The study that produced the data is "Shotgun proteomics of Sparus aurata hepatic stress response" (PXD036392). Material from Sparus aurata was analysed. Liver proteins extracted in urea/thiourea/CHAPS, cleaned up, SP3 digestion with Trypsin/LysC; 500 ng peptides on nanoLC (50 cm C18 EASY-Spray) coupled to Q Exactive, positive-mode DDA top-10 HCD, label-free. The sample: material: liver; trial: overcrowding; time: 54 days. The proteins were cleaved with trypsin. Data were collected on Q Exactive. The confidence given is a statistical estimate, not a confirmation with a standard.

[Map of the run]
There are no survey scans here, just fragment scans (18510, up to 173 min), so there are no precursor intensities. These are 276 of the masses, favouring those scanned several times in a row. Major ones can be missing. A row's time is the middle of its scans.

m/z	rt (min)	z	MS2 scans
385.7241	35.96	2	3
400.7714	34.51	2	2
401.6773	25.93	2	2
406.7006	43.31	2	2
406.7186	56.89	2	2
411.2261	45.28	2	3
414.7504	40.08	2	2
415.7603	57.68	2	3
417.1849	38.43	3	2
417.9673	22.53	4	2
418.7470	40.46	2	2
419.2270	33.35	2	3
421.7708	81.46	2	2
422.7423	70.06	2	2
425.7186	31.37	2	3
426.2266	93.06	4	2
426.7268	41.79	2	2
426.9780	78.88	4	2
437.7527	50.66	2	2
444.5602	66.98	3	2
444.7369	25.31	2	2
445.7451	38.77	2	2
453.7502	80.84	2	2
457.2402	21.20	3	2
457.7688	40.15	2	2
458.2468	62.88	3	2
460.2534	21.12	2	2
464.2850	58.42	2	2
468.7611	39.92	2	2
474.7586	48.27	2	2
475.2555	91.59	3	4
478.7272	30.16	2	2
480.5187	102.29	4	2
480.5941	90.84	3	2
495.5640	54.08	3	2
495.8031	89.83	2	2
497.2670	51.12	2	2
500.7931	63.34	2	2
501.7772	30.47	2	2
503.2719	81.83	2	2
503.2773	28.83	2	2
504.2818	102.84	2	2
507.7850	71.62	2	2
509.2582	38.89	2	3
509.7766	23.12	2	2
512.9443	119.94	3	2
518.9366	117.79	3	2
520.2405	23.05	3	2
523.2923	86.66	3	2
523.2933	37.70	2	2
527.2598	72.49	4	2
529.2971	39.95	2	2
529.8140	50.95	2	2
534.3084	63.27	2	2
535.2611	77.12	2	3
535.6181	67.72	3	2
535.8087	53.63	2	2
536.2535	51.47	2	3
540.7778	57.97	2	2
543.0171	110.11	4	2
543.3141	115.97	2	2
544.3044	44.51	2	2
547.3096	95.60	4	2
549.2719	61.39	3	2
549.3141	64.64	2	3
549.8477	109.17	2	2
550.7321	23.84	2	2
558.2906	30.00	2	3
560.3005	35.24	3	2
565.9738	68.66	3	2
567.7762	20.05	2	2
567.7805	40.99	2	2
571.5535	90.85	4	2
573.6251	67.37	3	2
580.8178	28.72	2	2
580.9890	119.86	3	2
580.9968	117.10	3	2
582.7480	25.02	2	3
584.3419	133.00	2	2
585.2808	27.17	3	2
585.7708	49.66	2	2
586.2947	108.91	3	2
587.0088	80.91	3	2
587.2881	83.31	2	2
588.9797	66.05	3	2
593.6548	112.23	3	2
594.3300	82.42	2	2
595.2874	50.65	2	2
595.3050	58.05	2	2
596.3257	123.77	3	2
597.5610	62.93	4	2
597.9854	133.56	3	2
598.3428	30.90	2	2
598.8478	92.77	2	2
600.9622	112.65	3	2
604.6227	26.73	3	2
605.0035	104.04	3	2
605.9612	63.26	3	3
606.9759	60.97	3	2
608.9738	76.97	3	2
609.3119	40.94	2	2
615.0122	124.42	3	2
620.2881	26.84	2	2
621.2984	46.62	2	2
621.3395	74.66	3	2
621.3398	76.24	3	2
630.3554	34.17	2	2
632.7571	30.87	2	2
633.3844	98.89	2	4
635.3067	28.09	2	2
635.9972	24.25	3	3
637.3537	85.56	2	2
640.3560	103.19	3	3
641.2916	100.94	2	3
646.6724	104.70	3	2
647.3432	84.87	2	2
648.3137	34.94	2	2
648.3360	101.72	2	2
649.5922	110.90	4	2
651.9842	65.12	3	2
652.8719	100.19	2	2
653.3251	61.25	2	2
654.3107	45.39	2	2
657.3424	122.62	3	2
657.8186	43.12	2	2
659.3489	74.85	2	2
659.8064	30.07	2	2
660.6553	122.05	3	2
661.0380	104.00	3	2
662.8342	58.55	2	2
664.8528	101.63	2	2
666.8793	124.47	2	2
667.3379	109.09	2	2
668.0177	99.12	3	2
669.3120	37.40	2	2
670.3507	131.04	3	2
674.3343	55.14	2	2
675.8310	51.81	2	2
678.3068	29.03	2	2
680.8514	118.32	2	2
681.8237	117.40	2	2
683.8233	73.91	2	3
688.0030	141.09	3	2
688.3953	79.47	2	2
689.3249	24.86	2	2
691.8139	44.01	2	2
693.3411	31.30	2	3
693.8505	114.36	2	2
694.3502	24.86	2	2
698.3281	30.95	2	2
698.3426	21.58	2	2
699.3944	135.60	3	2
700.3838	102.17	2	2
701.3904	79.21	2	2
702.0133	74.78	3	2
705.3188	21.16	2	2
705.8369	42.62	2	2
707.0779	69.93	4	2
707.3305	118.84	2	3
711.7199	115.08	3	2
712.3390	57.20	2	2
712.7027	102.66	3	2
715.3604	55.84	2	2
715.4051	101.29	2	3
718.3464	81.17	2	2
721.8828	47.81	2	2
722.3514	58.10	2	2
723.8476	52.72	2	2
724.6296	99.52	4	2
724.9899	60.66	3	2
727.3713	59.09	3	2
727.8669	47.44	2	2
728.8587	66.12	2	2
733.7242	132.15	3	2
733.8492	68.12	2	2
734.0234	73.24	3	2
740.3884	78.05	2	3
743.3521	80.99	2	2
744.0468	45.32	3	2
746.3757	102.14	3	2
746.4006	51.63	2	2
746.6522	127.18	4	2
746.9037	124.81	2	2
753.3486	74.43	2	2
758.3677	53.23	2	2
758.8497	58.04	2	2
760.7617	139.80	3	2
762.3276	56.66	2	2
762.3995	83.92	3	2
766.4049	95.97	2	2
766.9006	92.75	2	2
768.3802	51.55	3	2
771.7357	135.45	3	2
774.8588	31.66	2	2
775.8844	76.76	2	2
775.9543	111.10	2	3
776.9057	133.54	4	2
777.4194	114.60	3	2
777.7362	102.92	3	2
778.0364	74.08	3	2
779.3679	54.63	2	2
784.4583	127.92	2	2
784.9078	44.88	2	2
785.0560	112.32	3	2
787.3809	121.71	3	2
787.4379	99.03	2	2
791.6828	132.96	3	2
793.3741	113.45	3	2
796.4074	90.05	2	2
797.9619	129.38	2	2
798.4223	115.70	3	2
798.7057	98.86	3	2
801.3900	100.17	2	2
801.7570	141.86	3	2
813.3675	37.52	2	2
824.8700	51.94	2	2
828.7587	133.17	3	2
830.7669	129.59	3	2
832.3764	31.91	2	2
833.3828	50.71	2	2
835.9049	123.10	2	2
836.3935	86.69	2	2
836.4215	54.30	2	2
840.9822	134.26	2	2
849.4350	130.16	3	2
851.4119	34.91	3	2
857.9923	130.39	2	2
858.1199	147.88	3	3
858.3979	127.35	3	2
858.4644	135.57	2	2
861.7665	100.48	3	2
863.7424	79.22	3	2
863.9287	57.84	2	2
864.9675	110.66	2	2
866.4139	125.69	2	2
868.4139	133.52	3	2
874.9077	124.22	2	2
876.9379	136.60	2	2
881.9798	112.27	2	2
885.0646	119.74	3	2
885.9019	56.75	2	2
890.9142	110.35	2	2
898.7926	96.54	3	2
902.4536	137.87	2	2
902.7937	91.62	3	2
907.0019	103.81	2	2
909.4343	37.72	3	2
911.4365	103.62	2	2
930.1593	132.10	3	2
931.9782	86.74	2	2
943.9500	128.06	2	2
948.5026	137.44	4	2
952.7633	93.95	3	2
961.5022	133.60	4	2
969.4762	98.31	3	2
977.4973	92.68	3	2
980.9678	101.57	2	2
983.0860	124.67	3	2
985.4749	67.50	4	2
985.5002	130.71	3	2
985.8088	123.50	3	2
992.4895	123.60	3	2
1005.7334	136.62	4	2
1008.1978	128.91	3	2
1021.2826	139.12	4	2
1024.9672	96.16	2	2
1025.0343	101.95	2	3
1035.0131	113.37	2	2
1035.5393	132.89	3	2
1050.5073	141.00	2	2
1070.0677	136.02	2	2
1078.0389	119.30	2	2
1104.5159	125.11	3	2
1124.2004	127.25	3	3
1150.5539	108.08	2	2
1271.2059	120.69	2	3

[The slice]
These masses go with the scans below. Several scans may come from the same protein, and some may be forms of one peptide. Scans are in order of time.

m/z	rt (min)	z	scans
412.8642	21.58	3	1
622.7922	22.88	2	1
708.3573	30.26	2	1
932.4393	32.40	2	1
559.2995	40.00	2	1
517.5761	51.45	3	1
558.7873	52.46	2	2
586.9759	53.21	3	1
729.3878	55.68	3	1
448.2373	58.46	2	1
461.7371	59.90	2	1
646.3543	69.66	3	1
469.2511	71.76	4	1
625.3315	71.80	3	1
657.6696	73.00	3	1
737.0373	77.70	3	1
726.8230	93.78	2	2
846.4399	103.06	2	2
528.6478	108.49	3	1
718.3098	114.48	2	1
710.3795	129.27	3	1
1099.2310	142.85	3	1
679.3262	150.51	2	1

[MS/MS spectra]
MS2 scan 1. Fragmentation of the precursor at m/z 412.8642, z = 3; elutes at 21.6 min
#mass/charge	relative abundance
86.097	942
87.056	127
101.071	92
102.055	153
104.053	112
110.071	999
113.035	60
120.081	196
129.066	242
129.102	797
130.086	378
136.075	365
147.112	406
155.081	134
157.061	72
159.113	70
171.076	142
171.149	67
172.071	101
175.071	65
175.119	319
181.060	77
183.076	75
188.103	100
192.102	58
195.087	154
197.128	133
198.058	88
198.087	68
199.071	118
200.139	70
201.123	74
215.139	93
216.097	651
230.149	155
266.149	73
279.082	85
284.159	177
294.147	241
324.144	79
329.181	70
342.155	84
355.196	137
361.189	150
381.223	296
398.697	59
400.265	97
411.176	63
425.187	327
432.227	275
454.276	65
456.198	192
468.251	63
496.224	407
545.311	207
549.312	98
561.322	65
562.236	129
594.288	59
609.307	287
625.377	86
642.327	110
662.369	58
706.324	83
Fragment annotation: y1 (147.112); y3++ (159.113); y4 (454.276); b2 (195.087); b3 (342.155); b4 (456.198); y1-H2O (129.102); y1-NH3 (130.086); b3-H2O (324.144); L/I immonium (86.097); N immonium (87.056); H immonium (110.071); F immonium (120.081)
Candidate: HGFNPDDHGLK
Probability correct: 99%
Source protein: ASPSCR1 tether for SLC2A4, UBX domain containing (aspscr1, A0A671TLF3)

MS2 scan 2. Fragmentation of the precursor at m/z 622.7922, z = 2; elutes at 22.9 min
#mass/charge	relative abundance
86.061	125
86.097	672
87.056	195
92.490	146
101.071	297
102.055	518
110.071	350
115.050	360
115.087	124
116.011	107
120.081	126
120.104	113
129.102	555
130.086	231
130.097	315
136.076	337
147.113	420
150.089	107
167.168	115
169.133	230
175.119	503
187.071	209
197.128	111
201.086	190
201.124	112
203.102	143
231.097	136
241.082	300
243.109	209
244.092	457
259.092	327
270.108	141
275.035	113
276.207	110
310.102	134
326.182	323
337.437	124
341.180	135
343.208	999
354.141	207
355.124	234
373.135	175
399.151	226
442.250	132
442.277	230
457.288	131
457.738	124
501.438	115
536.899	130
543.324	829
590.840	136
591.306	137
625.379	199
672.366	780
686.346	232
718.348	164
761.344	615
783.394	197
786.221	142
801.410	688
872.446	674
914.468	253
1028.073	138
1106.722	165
Fragment annotation: y1 (175.119); y3 (343.208); y4 (442.277); y5 (543.324); y6 (672.366); y7 (801.410); y8 (872.446); b2 (115.050); b3 (244.092); b4 (373.135); y3-NH3 (326.182); y7-H2O (783.394); b4-H2O (355.124); a2 (87.056); E immonium (102.055)
Candidate: GGEEAEETVPAR
Probability correct: 99%
Source protein: AFG3-like AAA ATPase 1 (afg3l1, A0A671U686)

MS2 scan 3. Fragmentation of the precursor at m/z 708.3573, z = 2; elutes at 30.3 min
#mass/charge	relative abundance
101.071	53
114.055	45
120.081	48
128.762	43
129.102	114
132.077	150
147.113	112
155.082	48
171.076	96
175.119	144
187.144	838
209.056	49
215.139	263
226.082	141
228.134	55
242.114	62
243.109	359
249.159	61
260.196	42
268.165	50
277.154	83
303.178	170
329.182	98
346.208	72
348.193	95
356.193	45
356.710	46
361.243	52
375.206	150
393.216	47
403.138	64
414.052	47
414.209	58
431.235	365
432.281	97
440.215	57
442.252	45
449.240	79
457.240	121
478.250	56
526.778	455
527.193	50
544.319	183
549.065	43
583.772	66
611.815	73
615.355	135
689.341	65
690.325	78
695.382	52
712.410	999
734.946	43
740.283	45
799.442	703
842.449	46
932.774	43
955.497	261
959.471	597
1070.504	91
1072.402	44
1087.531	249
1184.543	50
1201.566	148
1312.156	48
Fragment annotation: y1 (175.119); y2 (303.178); y3 (431.235); y4 (544.319); y5 (615.355); y6 (712.410); y6++ (356.710); y7 (799.442); y8 (959.471); y9 (1087.531); y10 (1201.566); b2 (215.139); b3 (329.182); b4 (457.240); y3-NH3 (414.209); y6-NH3 (695.382); y6-NH3++ (348.193); y9-NH3 (1070.504); y10-NH3 (1184.543); b4-NH3 (440.215); a2 (187.144); internal-LN (228.134); internal-NQ (243.109); internal-LNQ (356.193); internal-NQC[+57.0215] (403.138); Q immonium (101.071)
Candidate: TLNQC[+57.0215]SPALQQR
Probability correct: 99%
Source protein: carbonyl reductase (NADPH) (K7P680)

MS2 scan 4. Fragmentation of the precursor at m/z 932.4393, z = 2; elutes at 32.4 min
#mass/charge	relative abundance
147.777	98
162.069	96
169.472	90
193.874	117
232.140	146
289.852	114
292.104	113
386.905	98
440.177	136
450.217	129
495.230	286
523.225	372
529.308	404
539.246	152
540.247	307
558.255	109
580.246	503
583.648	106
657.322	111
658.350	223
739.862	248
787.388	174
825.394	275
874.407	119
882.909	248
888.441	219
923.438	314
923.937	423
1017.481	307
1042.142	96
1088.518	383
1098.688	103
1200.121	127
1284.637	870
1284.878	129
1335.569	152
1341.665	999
Fragment annotation: no assignments
Candidate: none found

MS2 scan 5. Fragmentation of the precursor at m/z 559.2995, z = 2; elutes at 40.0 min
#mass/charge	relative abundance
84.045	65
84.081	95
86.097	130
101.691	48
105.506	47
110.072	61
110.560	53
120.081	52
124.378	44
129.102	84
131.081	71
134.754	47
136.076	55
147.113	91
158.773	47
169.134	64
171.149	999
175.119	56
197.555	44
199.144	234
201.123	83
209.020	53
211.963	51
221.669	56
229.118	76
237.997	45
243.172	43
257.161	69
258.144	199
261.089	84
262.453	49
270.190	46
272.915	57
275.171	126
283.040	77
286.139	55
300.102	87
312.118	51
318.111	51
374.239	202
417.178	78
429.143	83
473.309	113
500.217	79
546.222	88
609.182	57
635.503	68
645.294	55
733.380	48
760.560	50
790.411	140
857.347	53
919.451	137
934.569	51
Fragment annotation: y1 (147.113); y2 (275.171); y3 (374.239); y4 (473.309); y6 (733.380); y7 (790.411); y8 (919.451); b2 (199.144); b6 (645.294); y1-H2O (129.102); y2-H2O (257.161); y2-NH3 (258.144); a2 (171.149); internal-VE-CO (201.123); internal-VE (229.118); internal-ME (261.089); internal-VEG (286.139); internal-EGM-H2O (300.102); internal-EGM (318.111); internal-VEGM (417.178); E-H2O immonium (84.045); K-NH3 immonium (84.081)
Candidate: VVEGMEVVQK
Probability correct: 99%
Source protein: Peptidyl-prolyl cis-trans isomerase (LOC115581389, A0A671TNN9)

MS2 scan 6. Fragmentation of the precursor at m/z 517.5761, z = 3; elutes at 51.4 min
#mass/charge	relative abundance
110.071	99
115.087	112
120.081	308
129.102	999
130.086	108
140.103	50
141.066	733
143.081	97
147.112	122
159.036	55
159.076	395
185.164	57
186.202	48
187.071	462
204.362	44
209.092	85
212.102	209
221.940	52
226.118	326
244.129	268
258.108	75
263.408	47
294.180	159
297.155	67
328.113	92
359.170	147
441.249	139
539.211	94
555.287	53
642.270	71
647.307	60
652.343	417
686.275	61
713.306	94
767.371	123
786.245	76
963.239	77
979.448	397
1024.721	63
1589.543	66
Fragment annotation: y1 (147.112); y2 (294.180); y3 (441.249); y4 (555.287); y5 (652.343); y6 (767.371); y8 (979.448); y11++ (647.307); b2 (187.071); b3 (258.108); y1-H2O (129.102); y1-NH3 (130.086); a2 (159.076); internal-AA-CO (115.087); internal-AA (143.081); internal-PN (212.102); internal-DK (244.129); internal-PDD (328.113); internal-PNF (359.170); internal-PDDPN (539.211); internal-PDDPNF (686.275); F immonium (120.081)
Candidate: ADAADKPDDPNFFK
Probability correct: 99%
Source protein: glutamate dehydrogenase [NAD(P)(+)] (GLUD2, A0A671YX47)

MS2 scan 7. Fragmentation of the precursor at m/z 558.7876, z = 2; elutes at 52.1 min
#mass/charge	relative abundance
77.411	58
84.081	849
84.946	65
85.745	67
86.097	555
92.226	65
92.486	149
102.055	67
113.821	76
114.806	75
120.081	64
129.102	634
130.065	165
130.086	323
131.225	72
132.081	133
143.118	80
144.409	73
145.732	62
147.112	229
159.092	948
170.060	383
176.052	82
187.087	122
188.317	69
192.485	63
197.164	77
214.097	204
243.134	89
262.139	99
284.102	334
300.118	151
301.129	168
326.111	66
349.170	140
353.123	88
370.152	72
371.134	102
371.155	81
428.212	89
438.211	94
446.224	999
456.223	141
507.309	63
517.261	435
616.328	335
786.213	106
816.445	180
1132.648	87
Fragment annotation: y1 (147.112); y2 (262.139); y3 (349.170); y4 (446.224); y5 (517.261); y6 (616.328); y8 (816.445); b2 (301.129); y1-H2O (129.102); y1-NH3 (130.086); y4-H2O (428.212); b2-NH3 (284.102); b3-H2O (370.152); b3-NH3 (371.134); internal-PSD (300.118); internal-APSD (371.155); K-NH3 immonium (84.081); L/I immonium (86.097); W immonium (159.092)
Candidate: WNSLVAPSDK
Probability correct: 99%
Source protein: Cytoplasmic aconitate hydratase (ACO1, A0A671UBD4)

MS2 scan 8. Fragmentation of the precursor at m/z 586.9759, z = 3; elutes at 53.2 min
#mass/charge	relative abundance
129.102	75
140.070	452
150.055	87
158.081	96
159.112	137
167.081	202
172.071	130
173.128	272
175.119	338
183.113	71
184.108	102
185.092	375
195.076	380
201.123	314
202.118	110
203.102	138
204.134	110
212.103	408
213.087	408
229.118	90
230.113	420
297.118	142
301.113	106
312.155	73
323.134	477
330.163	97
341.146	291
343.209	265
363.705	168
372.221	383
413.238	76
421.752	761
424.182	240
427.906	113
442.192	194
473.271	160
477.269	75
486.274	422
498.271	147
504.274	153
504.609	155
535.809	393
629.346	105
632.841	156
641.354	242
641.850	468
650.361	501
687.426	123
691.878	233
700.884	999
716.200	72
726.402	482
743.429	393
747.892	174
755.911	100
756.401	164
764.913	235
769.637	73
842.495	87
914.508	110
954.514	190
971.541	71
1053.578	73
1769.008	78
Fragment annotation: y1 (175.119); y3 (343.209); y6 (743.429); y6++ (372.221); y7 (842.495); y7++ (421.752); y8 (971.541); y8++ (486.274); y9++ (535.809); y11++ (650.361); y12++ (700.884); y13++ (764.913); y5-NH3 (629.346); y6-NH3 (726.402); y6-NH3++ (363.705); y7-NH3++ (413.238); y8-NH3 (954.514); y8-H2O++ (477.269); y9-NH3 (1053.578); y11-H2O++ (641.354); y11-NH3++ (641.850); y12-H2O++ (691.878); y13-H2O++ (755.911); y13-NH3++ (756.401); b2-H2O (213.087); b3-H2O (341.146); b4-H2O (442.192); a2 (203.102); internal-TV-CO (173.128); internal-TV-H2O (183.113); internal-TV (201.123); internal-TQ-CO (202.118); internal-TQ-H2O (212.103); internal-VE (229.118); internal-TQ (230.113); internal-TVE-H2O (312.155); internal-TVE (330.163)
Candidate: ETQTQTVEVPFRPAR
Probability correct: 99%
Source protein: Cytoplasmic aconitate hydratase (ACO1, A0A671UBD4)

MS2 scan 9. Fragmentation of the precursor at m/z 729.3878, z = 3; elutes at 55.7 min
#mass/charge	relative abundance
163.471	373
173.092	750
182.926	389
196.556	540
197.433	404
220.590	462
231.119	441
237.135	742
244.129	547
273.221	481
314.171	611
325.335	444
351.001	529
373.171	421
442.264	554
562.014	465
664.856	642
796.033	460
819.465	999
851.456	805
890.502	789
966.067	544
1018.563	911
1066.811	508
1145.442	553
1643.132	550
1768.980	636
Fragment annotation: y8 (819.465); y9 (890.502); y10 (1018.563); b2 (173.092); b3 (244.129); b4 (373.171); y13-NH3++ (664.856); internal-AEL (314.171)
Candidate: TAAELLQNQAQQAGGSTTLKR
Probability correct: 90%
Source protein: NFKB repressing factor (NKRF, A0A671X553)

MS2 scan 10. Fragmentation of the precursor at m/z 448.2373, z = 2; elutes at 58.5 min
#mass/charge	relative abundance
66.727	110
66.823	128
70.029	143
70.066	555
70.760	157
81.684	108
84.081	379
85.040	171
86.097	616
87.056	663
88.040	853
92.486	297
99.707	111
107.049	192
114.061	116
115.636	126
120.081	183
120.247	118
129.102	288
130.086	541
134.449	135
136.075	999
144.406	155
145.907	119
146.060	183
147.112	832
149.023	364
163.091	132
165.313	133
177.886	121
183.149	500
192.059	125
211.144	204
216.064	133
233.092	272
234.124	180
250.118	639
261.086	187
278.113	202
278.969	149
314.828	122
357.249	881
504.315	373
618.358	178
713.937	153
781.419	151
Fragment annotation: y1 (147.112); y3 (357.249); y4 (504.315); y5 (618.358); y6 (781.419); b2 (278.113); y1-H2O (129.102); y1-NH3 (130.086); b2-NH3 (261.086); a1 (87.056); a2 (250.118); internal-PI-CO (183.149); internal-PI (211.144); P immonium (70.066); K-NH3 immonium (84.081); L/I immonium (86.097); F immonium (120.081); Y immonium (136.075)
Candidate: NYNFPIK
Probability correct: 99%
Source protein: Sulfotransferase (LOC115575714, A0A671Z0J8)

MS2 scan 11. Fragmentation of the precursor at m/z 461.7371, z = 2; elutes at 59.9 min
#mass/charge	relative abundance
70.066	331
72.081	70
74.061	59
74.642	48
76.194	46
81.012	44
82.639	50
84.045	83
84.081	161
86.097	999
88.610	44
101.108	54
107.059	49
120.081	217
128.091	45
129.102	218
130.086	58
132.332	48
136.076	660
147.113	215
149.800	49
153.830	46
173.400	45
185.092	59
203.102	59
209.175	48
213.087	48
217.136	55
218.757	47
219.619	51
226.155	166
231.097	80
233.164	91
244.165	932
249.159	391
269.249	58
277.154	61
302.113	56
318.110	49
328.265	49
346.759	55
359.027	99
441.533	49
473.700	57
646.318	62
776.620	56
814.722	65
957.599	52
Fragment annotation: y1 (147.113); y2 (244.165); y5 (646.318); b2 (277.154); y1-H2O (129.102); y1-NH3 (130.086); y2-H2O (226.155); a2 (249.159); internal-DP-CO (185.092); internal-DP (213.087); internal-WD (302.113); P immonium (70.066); T immonium (74.061); K-NH3 immonium (84.081); L/I immonium (86.097); K immonium (101.108); Y immonium (136.076)
Candidate: LYTWDPK
Probability correct: 75%
Source protein: Cytoplasmic aconitate hydratase (ACO1, A0A671UBD4), if the peptide is right

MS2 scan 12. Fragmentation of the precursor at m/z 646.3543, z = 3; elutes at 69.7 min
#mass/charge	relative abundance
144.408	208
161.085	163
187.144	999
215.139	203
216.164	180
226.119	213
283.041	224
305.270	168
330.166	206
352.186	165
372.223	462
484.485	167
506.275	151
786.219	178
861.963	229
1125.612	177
Fragment annotation: y3 (372.223); y10 (1125.612); y15++ (861.963); b2 (215.139); b3 (330.166); a2 (187.144); internal-QP (226.119)
Candidate: TLDLQQIRPDVGTQPQK
Probability correct: 90%
Source protein: Formiminotransferase cyclodeaminase N-terminal like 1 (ftcdnl1, A0A671V7N3)

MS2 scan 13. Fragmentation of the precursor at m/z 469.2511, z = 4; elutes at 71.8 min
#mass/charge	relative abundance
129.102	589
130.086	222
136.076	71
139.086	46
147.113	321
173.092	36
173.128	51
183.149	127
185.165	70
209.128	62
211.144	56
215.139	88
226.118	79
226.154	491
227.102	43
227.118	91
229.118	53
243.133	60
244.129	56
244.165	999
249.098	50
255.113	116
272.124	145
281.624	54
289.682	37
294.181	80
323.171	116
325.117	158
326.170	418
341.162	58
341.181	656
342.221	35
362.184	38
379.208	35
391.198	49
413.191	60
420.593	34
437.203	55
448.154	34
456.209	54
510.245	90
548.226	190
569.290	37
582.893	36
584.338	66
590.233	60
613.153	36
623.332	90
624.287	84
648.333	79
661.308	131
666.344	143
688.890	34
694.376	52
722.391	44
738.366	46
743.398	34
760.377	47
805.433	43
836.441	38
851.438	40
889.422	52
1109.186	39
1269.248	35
Fragment annotation: y1 (147.113); y2 (244.165); y5 (584.338); y12++ (694.376); b5 (624.287); b7 (836.441); y1-H2O (129.102); y1-NH3 (130.086); y2-H2O (226.154); y3-H2O (341.181); b3-H2O (341.162); internal-VEP (326.170); internal-QHI (379.208); internal-FQH (413.191); internal-DPKD (456.209); internal-PFQH (510.245); internal-PFQHI (623.332); internal-PLDPKD (666.344)
Candidate: NPFQHIVEPLDPKDPK
Probability correct: 90%
Source protein: Cytoplasmic aconitate hydratase (ACO1, A0A671UBD4)

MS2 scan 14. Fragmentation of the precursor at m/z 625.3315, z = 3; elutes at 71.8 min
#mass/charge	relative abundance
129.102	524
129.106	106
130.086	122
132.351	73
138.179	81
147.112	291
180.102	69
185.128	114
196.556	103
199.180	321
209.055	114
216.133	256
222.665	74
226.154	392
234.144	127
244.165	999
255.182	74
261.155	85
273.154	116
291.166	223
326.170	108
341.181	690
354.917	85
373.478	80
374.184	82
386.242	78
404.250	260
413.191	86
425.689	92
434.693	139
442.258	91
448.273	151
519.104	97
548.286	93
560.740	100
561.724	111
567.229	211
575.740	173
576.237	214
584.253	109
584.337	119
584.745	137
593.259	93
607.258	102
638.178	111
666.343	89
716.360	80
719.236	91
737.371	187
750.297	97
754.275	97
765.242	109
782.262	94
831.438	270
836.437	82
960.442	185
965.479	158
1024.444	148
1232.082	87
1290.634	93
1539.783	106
Same neutral mass as scan 13, in a different charge state and at about the same time. Recurring here: scan 13's b7, y1, y2 and y5.
Fragment annotation: y1 (147.112); y2 (244.165); y3++ (180.102); y5 (584.337); b6 (737.371); b7 (836.437); b8 (965.479); b11 (1290.634); y1-H2O (129.102); y1-NH3 (130.086); y2-H2O (226.154); y3-H2O (341.181); b5-NH3 (607.258); internal-VEP (326.170); internal-FQH (413.191); internal-PLDPKD (666.343)
Candidate: NPFQHIVEPLDPKDPK
Probability correct: 90%
Source protein: Cytoplasmic aconitate hydratase (ACO1, A0A671UBD4)

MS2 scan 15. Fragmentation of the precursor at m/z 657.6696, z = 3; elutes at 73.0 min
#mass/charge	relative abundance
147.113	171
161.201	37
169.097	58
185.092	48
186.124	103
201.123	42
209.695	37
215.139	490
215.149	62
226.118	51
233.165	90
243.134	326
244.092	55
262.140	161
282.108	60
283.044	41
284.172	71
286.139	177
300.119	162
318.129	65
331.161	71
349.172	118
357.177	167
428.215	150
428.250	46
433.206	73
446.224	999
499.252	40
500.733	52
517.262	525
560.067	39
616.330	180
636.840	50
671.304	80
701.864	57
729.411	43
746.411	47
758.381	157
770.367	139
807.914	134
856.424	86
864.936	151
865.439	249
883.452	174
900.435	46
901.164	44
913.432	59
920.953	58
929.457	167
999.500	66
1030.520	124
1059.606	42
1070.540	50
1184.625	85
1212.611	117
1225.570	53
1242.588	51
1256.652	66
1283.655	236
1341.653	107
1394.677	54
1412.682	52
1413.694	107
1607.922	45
Against scan 7, the neutral mass is about 854.43 Da heavier. The peaks in common include scan 7's y1, y2, y3, y4, y5 and y6.
Fragment annotation: y1 (147.113); y2 (262.140); y3 (349.172); y4 (446.224); y5 (517.262); y6 (616.330); y7 (729.411); y11++ (636.840); y13++ (758.381); y14++ (807.914); y15++ (864.936); y16++ (929.457); b2 (243.134); b3 (357.177); b7++ (428.215); b10 (1242.588); y3-H2O (331.161); y5-H2O (499.252); y15-NH3++ (856.424); y16-NH3++ (920.953); b10-NH3 (1225.570); a2 (215.139); internal-AP (169.097); internal-PS (185.092); internal-SL (201.123); internal-EN (244.092); internal-PSD-H2O (282.108); internal-PSD (300.119); y15++ isotope (865.439)
Candidate: IENVNERWNSLVAPSDK
Probability correct: 99%
Source protein: Cytoplasmic aconitate hydratase (ACO1, A0A671UBD4)

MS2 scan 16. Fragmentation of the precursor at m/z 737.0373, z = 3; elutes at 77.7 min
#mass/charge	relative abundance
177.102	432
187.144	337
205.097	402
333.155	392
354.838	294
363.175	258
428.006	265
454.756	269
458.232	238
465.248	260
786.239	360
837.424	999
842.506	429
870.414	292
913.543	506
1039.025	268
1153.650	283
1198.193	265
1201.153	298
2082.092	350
Fragment annotation: y4 (465.248); y7 (837.424); b2 (205.097); b3 (333.155); a2 (177.102)
Candidate: GFQVAPEHHNAAIPFQFNGK
Probability correct: 60%
Source protein: Cytoplasmic aconitate hydratase (ACO1, A0A671UBD4), if the peptide is right

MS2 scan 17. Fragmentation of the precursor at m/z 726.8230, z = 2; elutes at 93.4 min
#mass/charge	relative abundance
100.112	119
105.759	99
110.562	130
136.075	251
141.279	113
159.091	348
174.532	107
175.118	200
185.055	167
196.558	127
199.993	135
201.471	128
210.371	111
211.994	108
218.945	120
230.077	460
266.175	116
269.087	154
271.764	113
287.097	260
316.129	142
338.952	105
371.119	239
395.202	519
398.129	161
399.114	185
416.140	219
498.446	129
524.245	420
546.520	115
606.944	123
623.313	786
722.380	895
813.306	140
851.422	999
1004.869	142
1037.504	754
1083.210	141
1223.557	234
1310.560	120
Fragment annotation: y1 (175.118); y3 (395.202); y4 (524.245); y5 (623.313); y6 (722.380); y7 (851.422); y8 (1037.504); y10 (1223.557); b2 (230.077); b3 (287.097); b4 (416.140); b3-H2O (269.087); b4-H2O (398.129); b4-NH3 (399.114); b7-NH3 (813.306); internal-EW (316.129); Y immonium (136.075); W immonium (159.091)
Candidate: DNGEWEVVEGYR
Probability correct: 99%
Source protein: glutamate dehydrogenase [NAD(P)(+)] (GLUD2, A0A671YX47)

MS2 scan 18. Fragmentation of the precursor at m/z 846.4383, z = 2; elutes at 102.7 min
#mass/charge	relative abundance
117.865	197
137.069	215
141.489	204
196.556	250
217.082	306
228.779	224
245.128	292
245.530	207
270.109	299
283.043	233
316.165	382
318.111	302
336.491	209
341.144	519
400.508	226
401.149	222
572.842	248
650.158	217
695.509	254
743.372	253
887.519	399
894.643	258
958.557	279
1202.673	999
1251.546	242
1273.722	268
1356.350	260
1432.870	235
Fragment annotation: y8 (887.519); y9 (958.557); y11 (1202.673); y12 (1273.722); b3 (318.111); b4-H2O (401.149); internal-APF (316.165)
Candidate: MADTAPFAVQAEVTLK
Probability correct: 90%
Source protein: carbonyl reductase (NADPH) (K7P680)

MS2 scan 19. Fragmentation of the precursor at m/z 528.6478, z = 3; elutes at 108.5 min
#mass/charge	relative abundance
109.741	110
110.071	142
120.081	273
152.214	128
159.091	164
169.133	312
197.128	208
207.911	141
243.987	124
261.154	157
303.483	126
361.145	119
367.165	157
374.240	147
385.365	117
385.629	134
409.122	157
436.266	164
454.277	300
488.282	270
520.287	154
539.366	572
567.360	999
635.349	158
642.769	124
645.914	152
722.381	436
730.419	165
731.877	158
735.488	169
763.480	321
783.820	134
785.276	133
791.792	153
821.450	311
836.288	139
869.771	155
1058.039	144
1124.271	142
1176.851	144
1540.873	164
Fragment annotation: y3 (261.154); y4 (374.240); y5 (488.282); y6 (635.349); y7 (722.381); y8 (821.450); b4 (454.277); b5 (567.360); b7 (763.480); b4-H2O (436.266); a5 (539.366); a7 (735.488); internal-PV-CO (169.133); internal-PV (197.128); F immonium (120.081)
Candidate: RIPSLPVVSFNIGGK
Probability correct: 99%
Source protein: Cathepsin D-like (napsa, A0A671WI31)

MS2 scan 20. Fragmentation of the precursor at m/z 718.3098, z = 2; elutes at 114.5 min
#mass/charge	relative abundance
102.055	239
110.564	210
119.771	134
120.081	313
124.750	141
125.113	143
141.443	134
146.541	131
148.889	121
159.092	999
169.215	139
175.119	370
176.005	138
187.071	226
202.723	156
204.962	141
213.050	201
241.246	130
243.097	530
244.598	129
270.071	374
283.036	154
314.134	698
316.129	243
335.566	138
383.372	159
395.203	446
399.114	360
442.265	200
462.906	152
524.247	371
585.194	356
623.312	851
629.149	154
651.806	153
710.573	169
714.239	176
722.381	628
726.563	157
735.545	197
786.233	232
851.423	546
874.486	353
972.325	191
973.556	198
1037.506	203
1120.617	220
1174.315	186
Against scan 17, this peptide measures about 17.03 Da lighter. Shared peaks include that scan's y1, y3, y4, y5, y6, y7 and y8. Moved by the same mass: that scan's b2 to 213.050, b3 to 270.071, b4 to 399.114.
Fragment annotation: y1 (175.119); y3 (395.203); y4 (524.247); y5 (623.312); y6 (722.381); y7 (851.423); y8 (1037.506); b2 (213.050); b3 (270.071); b4 (399.114); b5 (585.194); b6 (714.239); internal-GE (187.071); internal-EW (316.129); E immonium (102.055); W immonium (159.092)
Candidate: DN[-17.0265]GEWEVVEGYR
Probability correct: 75%
Source protein: glutamate dehydrogenase [NAD(P)(+)] (GLUD2, A0A671YX47), if the peptide is right

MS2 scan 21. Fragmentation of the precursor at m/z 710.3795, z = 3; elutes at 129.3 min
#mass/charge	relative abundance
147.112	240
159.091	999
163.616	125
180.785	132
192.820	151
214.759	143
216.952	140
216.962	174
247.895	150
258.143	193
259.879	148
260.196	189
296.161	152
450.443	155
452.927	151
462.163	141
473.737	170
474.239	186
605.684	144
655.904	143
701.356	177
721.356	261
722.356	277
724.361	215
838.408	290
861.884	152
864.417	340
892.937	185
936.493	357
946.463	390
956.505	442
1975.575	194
Fragment annotation: y1 (147.112); y2 (260.196); y8 (956.505); y16++ (936.493); b3 (258.143); b7 (701.356); b8 (864.417)
Candidate: SGLSAERYPVLGEYYALLK
Probability correct: 90%
Source protein: Glutathione S-transferase rho (LOC115578778, A0A671U4W1)

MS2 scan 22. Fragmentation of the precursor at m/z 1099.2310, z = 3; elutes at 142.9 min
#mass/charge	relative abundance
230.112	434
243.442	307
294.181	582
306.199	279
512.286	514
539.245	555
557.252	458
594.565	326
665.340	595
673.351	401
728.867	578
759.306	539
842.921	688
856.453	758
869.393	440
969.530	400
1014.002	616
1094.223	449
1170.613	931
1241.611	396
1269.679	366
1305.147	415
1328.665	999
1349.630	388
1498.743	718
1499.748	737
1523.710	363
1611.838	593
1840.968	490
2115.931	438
Fragment annotation: y2 (294.181); y4 (512.286); y8 (856.453); y9 (969.530); y11 (1170.613); y12 (1269.679); y14 (1498.743); y15 (1611.838); b12 (1328.665); b13++ (728.867); b15++ (842.921); b18++ (1014.002); b6-H2O (557.252); y14 isotope (1499.748)
Candidate: SLSTEGLKPMFHQLDINDVNSITTAAAFFK
Probability correct: 90%
Source protein: carbonyl reductase (NADPH) (K7P680)

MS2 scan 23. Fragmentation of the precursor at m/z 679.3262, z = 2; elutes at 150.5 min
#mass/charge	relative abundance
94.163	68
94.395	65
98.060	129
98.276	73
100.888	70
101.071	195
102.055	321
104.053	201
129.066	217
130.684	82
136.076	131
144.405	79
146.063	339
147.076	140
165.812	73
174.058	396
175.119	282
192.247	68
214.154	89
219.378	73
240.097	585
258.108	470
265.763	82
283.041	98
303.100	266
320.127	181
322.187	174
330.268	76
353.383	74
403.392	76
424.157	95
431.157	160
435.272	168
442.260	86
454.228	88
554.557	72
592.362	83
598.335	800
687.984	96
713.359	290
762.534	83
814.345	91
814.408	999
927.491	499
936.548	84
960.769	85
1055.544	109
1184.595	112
Fragment annotation: y1 (175.119); y2 (322.187); y3 (435.272); y4 (598.335); y5 (713.359); y6 (814.408); y7 (927.491); y8 (1055.544); y9 (1184.595); b1 (174.058); b2 (303.100); b3 (431.157); a1 (146.063); internal-EQ-H2O (240.097); internal-EQ (258.108); Q immonium (101.071); E immonium (102.055); M immonium (104.053); Y immonium (136.076)
Candidate: [+42.0106]-MEQITDYLFR
Probability correct: 99%
Source protein: Sulfotransferase (LOC115575714, A0A671Z0J8)

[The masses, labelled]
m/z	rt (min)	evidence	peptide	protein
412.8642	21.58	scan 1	HGFNPDDHGLK	aspscr1
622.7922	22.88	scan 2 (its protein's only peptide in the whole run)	GGEEAEETVPAR	afg3l1 (rests on one peptide)
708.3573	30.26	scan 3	TLNQC[+57.0215]SPALQQR	carbonyl reductase (NADPH) (K7P680)
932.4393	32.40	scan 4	unknown	-
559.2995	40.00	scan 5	VVEGMEVVQK	Peptidyl-prolyl cis-trans isomerase (A0A671TNN9)
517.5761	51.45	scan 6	ADAADKPDDPNFFK	GLUD2
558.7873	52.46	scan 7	WNSLVAPSDK	ACO1
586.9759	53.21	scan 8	ETQTQTVEVPFRPAR	ACO1
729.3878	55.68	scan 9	TAAELLQNQAQQAGGSTTLKR	NKRF
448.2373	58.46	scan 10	NYNFPIK	Sulfotransferase (A0A671Z0J8)
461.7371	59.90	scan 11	LYTWDPK (uncertain)	ACO1, if the peptide is right
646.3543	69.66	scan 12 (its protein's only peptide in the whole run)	TLDLQQIRPDVGTQPQK	ftcdnl1 (rests on one peptide)
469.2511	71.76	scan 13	NPFQHIVEPLDPKDPK	ACO1
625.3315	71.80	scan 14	NPFQHIVEPLDPKDPK	ACO1
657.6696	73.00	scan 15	IENVNERWNSLVAPSDK	ACO1
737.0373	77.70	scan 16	GFQVAPEHHNAAIPFQFNGK (uncertain)	ACO1, if the peptide is right
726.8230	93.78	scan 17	DNGEWEVVEGYR	GLUD2
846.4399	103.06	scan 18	MADTAPFAVQAEVTLK	carbonyl reductase (NADPH) (K7P680)
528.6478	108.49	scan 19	RIPSLPVVSFNIGGK	napsa
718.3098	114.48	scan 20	DN[-17.0265]GEWEVVEGYR (uncertain)	GLUD2, if the peptide is right
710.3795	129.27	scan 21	SGLSAERYPVLGEYYALLK	Glutathione S-transferase rho (A0A671U4W1)
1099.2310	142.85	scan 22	SLSTEGLKPMFHQLDINDVNSITTAAAFFK	carbonyl reductase (NADPH) (K7P680)
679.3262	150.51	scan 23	[+42.0106]-MEQITDYLFR	Sulfotransferase (A0A671Z0J8)

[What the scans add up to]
- Scans 3, 18 and 22: 3 peptides of carbonyl reductase (NADPH) (K7P680). These scans cover residues 47-76, 95-110 and 144-155 of its 275 residues.
- Scans 6 and 17: 2 peptides of glutamate dehydrogenase [NAD(P)(+)] (GLUD2, A0A671YX47). These scans cover residues 39-52 and 109-120 of its 542 residues. Scan 20 may belong here too.
- Scans 7, 8, 13, 14 and 15: 4 peptides of Cytoplasmic aconitate hydratase (ACO1, A0A671UBD4). These scans cover residues 16-31, 81-95 and 629-645 of its 903 residues. Scans 11 and 16 may belong here too.
- Scans 10 and 23: 2 peptides of Sulfotransferase (LOC115575714, A0A671Z0J8). These scans cover residues 1-10 and 13-19 of its 283 residues.